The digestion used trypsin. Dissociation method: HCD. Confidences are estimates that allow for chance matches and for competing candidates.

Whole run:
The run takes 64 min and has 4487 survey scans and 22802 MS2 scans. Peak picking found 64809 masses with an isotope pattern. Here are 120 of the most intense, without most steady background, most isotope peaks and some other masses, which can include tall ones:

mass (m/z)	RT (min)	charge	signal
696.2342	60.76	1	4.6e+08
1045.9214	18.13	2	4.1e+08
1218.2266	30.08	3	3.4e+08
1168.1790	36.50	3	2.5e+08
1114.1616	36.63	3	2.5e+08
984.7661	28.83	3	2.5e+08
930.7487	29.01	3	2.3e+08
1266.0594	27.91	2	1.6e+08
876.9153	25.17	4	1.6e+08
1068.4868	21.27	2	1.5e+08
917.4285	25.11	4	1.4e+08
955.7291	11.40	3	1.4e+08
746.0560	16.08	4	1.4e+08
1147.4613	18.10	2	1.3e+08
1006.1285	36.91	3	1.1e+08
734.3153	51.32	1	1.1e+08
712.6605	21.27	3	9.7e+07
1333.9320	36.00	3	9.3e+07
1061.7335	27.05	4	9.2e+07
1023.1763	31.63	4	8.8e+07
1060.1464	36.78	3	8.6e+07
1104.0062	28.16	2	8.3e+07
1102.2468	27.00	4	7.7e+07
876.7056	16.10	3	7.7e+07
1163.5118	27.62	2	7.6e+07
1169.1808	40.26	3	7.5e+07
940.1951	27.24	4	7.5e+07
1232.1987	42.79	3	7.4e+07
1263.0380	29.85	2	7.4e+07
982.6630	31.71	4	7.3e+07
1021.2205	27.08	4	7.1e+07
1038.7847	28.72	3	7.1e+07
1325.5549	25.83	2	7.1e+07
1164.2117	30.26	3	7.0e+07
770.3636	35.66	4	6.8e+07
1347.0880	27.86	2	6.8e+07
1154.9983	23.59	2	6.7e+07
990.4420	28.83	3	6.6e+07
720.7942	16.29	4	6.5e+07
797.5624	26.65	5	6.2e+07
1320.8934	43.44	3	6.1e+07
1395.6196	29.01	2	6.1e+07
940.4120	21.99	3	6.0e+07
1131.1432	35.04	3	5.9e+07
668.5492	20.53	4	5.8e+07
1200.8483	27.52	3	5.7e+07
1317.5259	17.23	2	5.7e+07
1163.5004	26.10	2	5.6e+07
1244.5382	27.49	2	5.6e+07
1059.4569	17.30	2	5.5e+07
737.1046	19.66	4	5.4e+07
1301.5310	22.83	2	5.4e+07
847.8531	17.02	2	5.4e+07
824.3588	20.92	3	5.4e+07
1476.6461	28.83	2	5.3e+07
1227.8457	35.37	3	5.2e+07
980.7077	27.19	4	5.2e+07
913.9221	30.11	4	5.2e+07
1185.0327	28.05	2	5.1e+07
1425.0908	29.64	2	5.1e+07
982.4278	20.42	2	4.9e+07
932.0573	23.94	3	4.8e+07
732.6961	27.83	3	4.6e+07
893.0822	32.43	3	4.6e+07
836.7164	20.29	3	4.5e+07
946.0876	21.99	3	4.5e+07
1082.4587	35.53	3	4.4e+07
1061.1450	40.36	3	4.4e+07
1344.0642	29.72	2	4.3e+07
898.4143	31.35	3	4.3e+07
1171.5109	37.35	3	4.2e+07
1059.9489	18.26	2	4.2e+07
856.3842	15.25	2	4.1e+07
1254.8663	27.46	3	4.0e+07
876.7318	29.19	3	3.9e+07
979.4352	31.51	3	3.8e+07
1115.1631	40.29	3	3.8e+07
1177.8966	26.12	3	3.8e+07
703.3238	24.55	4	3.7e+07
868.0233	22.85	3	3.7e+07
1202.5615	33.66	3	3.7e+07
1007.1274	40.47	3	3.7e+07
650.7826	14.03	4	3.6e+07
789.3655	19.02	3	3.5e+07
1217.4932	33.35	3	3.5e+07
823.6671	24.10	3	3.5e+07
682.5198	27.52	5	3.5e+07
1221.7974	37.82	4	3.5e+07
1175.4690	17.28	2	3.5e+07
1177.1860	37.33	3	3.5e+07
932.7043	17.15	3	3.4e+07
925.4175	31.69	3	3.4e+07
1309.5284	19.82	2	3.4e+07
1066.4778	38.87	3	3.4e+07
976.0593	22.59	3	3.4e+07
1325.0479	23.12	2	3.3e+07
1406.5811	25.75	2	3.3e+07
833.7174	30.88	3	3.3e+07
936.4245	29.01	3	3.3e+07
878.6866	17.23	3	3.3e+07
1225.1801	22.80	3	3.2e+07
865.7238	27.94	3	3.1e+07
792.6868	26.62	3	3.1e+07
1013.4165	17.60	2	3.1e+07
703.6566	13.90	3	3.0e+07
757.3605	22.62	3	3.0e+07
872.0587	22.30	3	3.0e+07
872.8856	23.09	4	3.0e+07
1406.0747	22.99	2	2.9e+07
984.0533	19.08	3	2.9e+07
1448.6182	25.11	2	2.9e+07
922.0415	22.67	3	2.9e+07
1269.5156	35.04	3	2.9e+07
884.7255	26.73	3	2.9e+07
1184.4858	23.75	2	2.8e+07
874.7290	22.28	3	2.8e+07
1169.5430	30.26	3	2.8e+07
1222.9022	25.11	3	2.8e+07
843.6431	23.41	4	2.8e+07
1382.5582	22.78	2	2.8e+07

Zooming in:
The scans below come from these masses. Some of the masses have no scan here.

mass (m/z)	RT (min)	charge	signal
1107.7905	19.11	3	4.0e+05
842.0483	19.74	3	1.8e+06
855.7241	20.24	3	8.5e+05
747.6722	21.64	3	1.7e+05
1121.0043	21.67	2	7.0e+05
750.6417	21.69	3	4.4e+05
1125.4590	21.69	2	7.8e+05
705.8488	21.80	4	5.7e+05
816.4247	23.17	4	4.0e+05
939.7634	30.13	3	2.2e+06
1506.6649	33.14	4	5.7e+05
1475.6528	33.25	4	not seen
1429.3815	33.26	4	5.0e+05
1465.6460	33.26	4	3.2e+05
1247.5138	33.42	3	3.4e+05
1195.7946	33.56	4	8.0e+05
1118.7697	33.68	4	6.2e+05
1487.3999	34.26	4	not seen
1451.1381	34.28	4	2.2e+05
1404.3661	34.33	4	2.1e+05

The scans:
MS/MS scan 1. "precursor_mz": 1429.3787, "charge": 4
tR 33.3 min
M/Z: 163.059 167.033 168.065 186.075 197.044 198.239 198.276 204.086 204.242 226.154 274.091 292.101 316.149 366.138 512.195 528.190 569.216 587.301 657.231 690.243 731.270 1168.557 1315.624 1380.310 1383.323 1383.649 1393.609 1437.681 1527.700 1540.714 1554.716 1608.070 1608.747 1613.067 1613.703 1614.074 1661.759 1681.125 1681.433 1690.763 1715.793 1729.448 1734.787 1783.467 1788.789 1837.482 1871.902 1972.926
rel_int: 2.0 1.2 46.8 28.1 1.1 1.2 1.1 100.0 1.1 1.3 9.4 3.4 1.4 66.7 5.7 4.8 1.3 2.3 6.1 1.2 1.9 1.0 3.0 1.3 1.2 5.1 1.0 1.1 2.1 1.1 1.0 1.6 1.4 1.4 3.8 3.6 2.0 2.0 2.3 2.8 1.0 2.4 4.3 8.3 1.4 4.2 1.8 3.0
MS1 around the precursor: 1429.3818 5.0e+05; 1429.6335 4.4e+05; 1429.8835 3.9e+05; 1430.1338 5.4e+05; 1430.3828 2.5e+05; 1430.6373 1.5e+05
Peptide call: unassigned

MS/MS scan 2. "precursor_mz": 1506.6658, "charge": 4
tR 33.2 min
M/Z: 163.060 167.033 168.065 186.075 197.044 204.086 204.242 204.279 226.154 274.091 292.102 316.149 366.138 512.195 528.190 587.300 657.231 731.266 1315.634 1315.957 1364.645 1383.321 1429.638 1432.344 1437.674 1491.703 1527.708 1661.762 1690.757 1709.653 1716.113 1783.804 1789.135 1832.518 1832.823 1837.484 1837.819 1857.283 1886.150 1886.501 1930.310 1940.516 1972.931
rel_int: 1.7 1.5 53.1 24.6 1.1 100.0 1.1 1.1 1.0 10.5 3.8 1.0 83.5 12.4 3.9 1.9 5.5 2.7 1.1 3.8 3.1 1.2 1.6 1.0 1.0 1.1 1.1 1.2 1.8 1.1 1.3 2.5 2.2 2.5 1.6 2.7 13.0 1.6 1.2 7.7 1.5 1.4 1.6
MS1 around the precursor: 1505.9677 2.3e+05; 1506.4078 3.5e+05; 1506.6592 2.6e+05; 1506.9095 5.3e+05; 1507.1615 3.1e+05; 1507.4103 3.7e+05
Peptide call: unassigned

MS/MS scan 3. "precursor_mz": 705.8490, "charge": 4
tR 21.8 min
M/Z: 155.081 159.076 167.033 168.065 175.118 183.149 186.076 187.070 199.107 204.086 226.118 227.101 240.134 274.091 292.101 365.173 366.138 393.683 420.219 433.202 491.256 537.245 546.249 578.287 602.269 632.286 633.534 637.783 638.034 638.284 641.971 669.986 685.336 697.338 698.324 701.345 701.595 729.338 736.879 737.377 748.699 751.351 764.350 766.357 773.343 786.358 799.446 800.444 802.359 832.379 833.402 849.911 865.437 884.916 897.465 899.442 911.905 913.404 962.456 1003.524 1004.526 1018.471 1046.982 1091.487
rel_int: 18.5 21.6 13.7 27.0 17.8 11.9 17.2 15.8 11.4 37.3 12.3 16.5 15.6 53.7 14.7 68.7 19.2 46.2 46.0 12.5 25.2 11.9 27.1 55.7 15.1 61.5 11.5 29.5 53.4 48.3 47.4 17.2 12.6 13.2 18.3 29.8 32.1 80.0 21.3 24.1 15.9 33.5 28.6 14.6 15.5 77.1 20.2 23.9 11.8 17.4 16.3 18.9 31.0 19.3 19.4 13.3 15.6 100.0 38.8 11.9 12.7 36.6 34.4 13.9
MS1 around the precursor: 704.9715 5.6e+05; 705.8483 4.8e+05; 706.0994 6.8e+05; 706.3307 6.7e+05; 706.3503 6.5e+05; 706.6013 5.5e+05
Peptide call: EKPPLSASSPQQRPPEPETGESAGTSR (prob. 0.90)
Labelled peaks:
175.118: y1
240.134: b2-H2O
420.219: y4
433.202: y9 2+
491.256: y5
537.245: y11-H2O 2+
546.249: y11 2+
578.287: y6
641.971: y18 3+
701.345: parent-H2O 4+
701.595: parent-NH3 4+
764.350: y8
865.437: b16 2+
897.465: b9
962.456: y18 2+
1091.487: y11

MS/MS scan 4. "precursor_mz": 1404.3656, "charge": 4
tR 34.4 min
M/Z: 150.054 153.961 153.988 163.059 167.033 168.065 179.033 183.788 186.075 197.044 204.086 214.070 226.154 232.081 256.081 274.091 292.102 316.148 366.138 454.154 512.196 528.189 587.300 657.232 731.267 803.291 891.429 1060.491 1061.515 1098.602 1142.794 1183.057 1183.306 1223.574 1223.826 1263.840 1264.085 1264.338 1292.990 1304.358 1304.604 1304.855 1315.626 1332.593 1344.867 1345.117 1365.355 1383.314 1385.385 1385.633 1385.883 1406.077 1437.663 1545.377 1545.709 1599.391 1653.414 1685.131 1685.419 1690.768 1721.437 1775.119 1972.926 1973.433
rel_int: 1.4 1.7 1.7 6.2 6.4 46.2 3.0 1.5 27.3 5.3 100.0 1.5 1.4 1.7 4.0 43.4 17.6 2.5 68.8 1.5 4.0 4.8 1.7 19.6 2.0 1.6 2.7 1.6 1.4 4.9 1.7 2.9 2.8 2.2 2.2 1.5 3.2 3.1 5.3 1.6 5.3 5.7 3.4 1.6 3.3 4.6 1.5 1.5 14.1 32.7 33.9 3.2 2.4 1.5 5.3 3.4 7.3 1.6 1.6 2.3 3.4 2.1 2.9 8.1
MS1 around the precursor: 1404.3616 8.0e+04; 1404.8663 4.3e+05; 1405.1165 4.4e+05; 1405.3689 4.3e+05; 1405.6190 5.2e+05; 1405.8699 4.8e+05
Peptide call: not identified

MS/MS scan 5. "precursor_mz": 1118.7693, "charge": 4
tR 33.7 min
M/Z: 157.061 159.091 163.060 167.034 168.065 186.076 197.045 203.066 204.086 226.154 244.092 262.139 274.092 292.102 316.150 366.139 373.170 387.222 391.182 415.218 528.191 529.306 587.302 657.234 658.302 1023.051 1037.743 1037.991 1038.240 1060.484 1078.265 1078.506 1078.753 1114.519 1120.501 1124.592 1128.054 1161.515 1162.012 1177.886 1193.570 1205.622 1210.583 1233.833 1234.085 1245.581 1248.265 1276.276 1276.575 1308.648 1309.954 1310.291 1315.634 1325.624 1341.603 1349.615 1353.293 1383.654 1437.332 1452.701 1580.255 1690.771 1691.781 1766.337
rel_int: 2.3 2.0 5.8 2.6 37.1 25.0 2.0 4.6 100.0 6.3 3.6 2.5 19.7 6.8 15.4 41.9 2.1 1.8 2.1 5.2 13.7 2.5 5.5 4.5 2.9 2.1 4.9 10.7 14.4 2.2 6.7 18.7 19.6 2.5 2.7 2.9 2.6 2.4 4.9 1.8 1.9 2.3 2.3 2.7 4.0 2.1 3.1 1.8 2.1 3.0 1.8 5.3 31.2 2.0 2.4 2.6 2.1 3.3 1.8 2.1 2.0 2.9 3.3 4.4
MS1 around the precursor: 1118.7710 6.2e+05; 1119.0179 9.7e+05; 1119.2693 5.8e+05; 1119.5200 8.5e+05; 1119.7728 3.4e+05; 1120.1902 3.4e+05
Peptide call: SDLVNEEATGQFHVYPELPKPSISSNNSNPVEDK with an N-glycan of about 730 Da, composition not settled (prob. 0.90)
Labelled peaks:
168.065: oxonium HexNAc-2H2O
186.076: oxonium HexNAc-H2O
203.066: b2
204.086: oxonium HexNAc
226.154: int(PK)
244.092: int(NE)
262.139: y2
316.150: b3
366.139: oxonium HexHexNAc
373.170: y3-H2O
387.222: a4
391.182: y3
415.218: b4
528.191: oxonium Hex2HexNAc
587.302: y5
658.302: b6
1037.743: Y2 4+
1037.991: Y2 4+ isotope
1038.240: Y2 4+ 2nd isotope
1128.054: b20 2+
1315.634: Y1 3+
1437.332: Y3 3+
1690.771: b15
1691.781: b15 isotope

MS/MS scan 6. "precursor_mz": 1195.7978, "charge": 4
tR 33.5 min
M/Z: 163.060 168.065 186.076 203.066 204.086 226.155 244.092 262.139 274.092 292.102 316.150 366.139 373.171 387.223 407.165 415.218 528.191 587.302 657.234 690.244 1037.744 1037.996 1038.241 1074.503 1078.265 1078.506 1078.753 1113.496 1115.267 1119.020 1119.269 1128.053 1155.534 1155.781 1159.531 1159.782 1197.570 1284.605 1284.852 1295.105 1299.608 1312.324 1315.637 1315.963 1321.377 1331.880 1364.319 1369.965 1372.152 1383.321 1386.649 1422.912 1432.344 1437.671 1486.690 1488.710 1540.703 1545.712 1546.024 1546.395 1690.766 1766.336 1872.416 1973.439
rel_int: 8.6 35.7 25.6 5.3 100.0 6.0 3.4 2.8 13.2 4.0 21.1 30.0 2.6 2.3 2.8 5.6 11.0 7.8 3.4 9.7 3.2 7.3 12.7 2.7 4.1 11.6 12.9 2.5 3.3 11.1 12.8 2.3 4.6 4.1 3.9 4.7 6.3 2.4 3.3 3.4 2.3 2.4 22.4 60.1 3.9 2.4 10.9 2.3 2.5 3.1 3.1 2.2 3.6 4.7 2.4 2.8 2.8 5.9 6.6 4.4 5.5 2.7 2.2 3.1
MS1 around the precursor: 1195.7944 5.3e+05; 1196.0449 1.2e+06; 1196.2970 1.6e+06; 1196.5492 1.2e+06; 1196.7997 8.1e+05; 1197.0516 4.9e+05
Peptide call: SDLVNEEATGQFHVYPELPKPSISSNNSNPVEDK, glycosylated (about 1038 Da of glycan, composition uncertain) (prob. 0.90)
Labelled peaks:
168.065: oxonium HexNAc-2H2O
186.076: oxonium HexNAc-H2O
203.066: b2
204.086: oxonium HexNAc
226.155: int(PK)
244.092: int(NE)
262.139: y2
316.150: b3
366.139: oxonium HexHexNAc
373.171: y3-H2O
387.223: a4
415.218: b4
528.191: oxonium Hex2HexNAc
587.302: y5
1037.744: Y2 4+
1037.996: Y2 4+ isotope
1038.241: Y2 4+ 2nd isotope
1128.053: b20 2+
1364.319: Y1+Fuc 3+
1383.321: Y2 3+
1690.766: b15

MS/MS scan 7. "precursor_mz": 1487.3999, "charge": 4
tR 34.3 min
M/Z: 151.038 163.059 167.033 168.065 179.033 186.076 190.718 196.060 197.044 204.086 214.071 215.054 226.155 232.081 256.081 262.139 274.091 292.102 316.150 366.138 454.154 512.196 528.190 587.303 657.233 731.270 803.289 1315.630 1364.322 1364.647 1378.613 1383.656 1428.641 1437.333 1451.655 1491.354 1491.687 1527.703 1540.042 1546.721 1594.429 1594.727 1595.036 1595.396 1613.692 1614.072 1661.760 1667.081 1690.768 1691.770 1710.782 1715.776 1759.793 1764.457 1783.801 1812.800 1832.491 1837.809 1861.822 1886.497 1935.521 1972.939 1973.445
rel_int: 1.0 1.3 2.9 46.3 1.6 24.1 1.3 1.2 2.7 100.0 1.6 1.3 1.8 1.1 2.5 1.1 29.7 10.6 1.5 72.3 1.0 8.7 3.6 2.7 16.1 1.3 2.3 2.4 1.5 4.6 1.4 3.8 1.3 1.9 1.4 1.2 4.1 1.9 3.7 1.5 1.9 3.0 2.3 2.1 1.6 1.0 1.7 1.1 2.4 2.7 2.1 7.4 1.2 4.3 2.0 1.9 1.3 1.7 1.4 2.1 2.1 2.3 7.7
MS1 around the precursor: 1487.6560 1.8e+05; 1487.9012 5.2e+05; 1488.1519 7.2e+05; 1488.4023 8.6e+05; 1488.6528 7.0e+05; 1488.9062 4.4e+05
Peptide call: unknown

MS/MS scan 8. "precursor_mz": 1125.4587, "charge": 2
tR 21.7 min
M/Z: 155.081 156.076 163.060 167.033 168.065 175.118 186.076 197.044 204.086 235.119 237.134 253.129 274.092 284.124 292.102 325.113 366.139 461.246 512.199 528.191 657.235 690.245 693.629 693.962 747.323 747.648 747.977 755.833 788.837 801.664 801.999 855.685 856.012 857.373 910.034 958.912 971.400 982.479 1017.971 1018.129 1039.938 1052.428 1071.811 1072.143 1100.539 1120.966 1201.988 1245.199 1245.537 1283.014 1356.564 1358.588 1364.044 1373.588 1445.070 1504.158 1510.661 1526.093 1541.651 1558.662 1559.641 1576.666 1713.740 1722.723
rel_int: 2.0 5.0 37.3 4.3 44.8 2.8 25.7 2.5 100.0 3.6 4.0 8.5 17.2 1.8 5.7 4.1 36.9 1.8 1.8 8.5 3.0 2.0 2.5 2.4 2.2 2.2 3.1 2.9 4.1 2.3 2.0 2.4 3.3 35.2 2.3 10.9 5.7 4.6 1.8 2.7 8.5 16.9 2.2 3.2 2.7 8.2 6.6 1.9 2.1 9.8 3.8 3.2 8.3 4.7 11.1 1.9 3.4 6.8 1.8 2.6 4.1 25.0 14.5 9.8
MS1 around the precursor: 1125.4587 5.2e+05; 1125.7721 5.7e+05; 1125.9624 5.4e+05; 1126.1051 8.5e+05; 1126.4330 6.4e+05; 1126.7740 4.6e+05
Peptide call: QEC[+57.0215]YAFNGTQR with an N-glycan of about 876 Da, composition not settled (prob. 0.90)
Labelled peaks:
168.065: oxonium HexNAc-2H2O
175.118: y1
186.076: oxonium HexNAc-H2O
204.086: oxonium HexNAc
366.139: oxonium HexHexNAc
461.246: y4
512.199: oxonium HexHexNAcFuc
528.191: oxonium Hex2HexNAc
788.837: Y1 2+
971.400: Y3 2+
1052.428: Y4 2+
1245.537: y10
1373.588: Y0
1576.666: Y1
1722.723: Y1+Fuc

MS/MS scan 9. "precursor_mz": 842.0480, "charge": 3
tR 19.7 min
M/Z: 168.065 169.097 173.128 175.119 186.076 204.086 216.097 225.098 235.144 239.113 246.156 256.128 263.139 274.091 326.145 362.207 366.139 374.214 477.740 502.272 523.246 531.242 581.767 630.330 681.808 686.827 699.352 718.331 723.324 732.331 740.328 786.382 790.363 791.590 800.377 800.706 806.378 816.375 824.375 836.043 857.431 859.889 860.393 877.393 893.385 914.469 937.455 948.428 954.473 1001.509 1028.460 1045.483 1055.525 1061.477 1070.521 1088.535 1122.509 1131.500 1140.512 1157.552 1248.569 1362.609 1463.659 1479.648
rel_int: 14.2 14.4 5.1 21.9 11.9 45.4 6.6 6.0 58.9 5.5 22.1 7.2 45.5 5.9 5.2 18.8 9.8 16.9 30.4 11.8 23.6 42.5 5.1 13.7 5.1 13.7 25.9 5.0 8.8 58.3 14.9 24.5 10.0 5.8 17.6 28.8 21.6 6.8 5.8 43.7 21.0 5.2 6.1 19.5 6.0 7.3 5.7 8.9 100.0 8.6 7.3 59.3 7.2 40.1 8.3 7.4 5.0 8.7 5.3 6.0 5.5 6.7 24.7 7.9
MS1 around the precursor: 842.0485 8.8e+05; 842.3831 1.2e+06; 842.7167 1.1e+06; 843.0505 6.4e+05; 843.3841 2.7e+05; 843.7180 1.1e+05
Peptide call: YVVVSHTAGSSC[+57.0215]NTP[+15.9949]ASC[+57.0215]QQQAR (prob. 0.70)
Labelled peaks:
175.119: y1
216.097: int(NT)
225.098: int(SH)
235.144: a2
239.113: int(HT)
246.156: y2
263.139: b2
326.145: int(SHT)
362.207: b3
374.214: y3
502.272: y4
531.242: y9 2+
581.767: y10 2+
630.330: y5
681.808: b13 2+
723.324: b14-H2O 2+
732.331: b14 2+
790.363: y6
824.375: b16 2+
836.043: parent-H2O 3+
877.393: y7
914.469: b9
948.428: y8
1001.509: b10
1061.477: y9
1070.521: b11-H2O
1088.535: b11
1131.500: y21 2+
1248.569: b12
1362.609: b13
1463.659: b14

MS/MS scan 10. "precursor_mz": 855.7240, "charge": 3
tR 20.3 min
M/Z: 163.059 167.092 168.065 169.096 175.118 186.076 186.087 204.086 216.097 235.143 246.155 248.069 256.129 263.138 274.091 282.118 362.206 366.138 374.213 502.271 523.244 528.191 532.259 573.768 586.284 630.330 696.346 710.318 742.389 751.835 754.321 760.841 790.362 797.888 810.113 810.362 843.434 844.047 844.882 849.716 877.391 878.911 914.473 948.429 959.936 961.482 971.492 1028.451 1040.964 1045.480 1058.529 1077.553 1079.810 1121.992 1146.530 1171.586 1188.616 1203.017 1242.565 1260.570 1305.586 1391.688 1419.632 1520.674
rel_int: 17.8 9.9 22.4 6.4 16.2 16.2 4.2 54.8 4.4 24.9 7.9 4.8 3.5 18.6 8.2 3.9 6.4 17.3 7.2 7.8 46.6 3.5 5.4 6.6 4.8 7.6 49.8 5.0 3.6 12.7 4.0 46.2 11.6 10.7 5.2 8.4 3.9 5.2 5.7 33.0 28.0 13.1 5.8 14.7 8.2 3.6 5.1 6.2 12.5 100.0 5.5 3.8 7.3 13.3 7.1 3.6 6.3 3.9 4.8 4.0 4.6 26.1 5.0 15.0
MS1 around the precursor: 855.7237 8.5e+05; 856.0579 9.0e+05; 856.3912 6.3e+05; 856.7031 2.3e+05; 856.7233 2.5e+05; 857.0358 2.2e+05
Peptide call: YVVVSH[+57.0215]TAGSSC[+57.0215]NTPASC[+57.0215]QQQAR (prob. 0.70)
Labelled peaks:
169.096: int(PA)
175.118: y1
216.097: int(NT)
235.143: a2
246.155: y2
248.069: int(SC[+57.0215])
256.129: int(PAS)
263.138: b2
282.118: int(SH[+57.0215])
362.206: b3
374.213: y3
502.271: y4
523.244: y9 2+
573.768: y10 2+
630.330: y5
710.318: b13 2+
742.389: b6
751.835: b14-H2O 2+
754.321: y13 2+
760.841: b14 2+
790.362: y6
843.434: b7
844.882: b16 2+
849.716: parent-H2O 3+
877.391: y7
914.473: b8
948.429: y8
971.492: b9
1028.451: y9-NH3
1045.480: y9
1058.529: b10
1146.530: y10
1242.565: y11-H2O
1260.570: y11
1305.586: b12
1419.632: b13
1520.674: b14

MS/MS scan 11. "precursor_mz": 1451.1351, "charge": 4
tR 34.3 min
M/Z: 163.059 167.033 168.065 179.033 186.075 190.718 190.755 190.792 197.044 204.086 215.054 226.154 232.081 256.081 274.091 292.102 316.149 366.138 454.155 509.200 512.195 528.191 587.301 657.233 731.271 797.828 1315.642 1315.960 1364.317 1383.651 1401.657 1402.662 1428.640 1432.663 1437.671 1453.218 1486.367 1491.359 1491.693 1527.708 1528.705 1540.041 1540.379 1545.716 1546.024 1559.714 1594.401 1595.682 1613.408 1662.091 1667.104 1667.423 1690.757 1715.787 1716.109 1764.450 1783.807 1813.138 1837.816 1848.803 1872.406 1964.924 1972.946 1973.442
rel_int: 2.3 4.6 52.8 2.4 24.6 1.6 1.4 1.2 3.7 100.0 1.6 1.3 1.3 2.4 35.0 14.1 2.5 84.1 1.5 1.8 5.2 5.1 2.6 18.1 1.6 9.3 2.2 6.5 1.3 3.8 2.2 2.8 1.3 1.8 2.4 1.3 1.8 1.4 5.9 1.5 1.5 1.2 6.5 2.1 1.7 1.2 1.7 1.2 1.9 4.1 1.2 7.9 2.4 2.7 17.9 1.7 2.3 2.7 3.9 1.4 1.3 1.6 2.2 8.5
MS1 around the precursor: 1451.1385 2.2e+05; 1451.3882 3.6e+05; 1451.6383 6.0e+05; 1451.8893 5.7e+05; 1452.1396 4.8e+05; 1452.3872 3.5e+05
Peptide call: unknown

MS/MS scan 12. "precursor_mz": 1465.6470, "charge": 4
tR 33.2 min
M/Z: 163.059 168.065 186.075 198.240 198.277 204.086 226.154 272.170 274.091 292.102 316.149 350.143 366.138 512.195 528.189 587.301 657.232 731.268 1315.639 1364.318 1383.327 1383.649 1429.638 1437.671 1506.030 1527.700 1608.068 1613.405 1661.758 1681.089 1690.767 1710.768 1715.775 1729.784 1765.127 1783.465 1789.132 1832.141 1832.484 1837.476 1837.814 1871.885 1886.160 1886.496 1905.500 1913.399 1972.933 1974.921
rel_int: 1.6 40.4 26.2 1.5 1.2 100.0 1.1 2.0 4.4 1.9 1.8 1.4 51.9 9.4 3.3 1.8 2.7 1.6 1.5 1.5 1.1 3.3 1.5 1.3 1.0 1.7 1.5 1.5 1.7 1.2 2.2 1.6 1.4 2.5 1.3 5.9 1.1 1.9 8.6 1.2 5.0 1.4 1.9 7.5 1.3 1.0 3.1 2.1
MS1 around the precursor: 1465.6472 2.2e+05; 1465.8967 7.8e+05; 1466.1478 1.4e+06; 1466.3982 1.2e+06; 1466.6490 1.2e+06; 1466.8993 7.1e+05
Peptide call: unidentified

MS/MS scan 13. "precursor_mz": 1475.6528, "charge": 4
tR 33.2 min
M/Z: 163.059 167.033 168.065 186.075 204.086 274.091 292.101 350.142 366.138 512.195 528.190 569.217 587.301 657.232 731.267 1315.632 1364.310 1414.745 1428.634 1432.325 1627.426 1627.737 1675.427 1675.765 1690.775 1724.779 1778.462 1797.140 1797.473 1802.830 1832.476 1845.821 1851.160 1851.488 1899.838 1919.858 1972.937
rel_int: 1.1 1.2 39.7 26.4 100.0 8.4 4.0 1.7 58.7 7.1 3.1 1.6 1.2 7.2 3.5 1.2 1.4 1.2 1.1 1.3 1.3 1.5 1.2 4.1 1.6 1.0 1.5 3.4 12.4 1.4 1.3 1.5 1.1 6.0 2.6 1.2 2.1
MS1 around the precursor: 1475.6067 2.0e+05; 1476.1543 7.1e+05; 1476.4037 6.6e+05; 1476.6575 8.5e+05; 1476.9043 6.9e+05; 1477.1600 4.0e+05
Peptide call: not identified

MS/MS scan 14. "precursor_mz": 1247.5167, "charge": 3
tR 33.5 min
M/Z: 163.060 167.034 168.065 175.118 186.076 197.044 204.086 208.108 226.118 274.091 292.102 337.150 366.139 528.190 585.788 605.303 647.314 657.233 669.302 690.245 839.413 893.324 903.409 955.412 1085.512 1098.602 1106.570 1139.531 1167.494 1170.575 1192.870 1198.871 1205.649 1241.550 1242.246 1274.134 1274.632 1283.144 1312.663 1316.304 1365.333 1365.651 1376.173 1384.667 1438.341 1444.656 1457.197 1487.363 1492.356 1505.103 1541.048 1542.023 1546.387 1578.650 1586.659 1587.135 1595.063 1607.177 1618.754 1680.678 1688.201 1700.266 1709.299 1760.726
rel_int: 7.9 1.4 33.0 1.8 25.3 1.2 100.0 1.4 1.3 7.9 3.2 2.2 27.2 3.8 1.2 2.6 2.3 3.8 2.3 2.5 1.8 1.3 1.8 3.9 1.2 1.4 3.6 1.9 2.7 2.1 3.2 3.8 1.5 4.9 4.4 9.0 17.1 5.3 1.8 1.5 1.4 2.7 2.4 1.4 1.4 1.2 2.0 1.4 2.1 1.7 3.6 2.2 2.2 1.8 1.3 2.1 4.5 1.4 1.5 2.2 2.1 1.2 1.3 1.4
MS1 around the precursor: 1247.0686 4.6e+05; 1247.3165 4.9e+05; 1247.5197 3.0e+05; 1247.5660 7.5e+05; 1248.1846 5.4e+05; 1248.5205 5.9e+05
Peptide call: none found

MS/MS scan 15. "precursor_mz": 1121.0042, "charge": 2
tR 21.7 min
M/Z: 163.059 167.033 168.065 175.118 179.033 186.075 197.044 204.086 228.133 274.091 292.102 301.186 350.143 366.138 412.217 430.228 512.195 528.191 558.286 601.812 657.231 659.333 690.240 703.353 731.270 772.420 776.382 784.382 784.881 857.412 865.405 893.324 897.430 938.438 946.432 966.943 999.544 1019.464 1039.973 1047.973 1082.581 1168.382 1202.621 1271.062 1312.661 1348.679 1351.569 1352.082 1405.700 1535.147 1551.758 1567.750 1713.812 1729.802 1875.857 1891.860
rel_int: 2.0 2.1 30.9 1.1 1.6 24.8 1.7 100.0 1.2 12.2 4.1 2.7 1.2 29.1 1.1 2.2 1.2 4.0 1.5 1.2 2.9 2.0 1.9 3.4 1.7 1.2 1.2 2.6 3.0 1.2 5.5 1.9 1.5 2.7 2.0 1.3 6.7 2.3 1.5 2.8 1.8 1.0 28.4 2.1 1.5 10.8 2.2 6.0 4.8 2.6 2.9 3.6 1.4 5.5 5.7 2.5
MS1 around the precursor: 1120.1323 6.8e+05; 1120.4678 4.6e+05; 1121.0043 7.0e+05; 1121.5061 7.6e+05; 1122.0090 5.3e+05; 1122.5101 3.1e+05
Peptide call: LNITQEGPK carrying about 1241 Da of N-glycan of unsettled composition (prob. 0.90)
Labelled peaks:
168.065: oxonium HexNAc-2H2O
186.075: oxonium HexNAc-H2O
204.086: oxonium HexNAc
228.133: b2
301.186: y3
366.138: oxonium HexHexNAc
412.217: y4-H2O
430.228: y4
512.195: oxonium HexHexNAcFuc
528.191: oxonium Hex2HexNAc
558.286: y5
601.812: Y1 2+
659.333: y6
703.353: Y2 2+
772.420: y7
776.382: Y2+Fuc 2+
784.382: Y3 2+
784.881: Y3 2+ isotope
865.405: Y4 2+
946.432: Y5 2+
999.544: Y0
1202.621: Y1
1348.679: Y1+Fuc
1405.700: Y2
1551.758: Y2+Fuc
1567.750: Y3
1729.802: Y4
1891.860: Y5

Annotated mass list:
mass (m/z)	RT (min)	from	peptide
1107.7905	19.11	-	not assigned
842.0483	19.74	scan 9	YVVVSHTAGSSC[+57.0215]NTP[+15.9949]ASC[+57.0215]QQQAR (uncertain)
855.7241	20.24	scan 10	YVVVSH[+57.0215]TAGSSC[+57.0215]NTPASC[+57.0215]QQQAR (uncertain)
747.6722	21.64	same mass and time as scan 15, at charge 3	LNITQEGPK, glycosylated (about 1241 Da of glycan, composition uncertain)
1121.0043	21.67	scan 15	LNITQEGPK with an N-glycan of about 1241 Da, composition not settled
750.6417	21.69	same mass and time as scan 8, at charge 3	QEC[+57.0215]YAFNGTQR carrying about 876 Da of N-glycan of unsettled composition
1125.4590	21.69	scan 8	QEC[+57.0215]YAFNGTQR with an N-glycan of about 876 Da, composition not settled
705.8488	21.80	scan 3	EKPPLSASSPQQRPPEPETGESAGTSR
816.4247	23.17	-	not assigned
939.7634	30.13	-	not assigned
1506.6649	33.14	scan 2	not assigned
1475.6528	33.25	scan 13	not assigned
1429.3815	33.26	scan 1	not assigned
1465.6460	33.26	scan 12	not assigned
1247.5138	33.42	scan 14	not assigned
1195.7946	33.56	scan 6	SDLVNEEATGQFHVYPELPKPSISSNNSNPVEDK, glycosylated (about 1038 Da of glycan, composition uncertain)
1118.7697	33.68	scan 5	SDLVNEEATGQFHVYPELPKPSISSNNSNPVEDK with an N-glycan of about 730 Da, composition not settled
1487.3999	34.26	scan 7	not assigned
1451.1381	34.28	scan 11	not assigned
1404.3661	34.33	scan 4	not assigned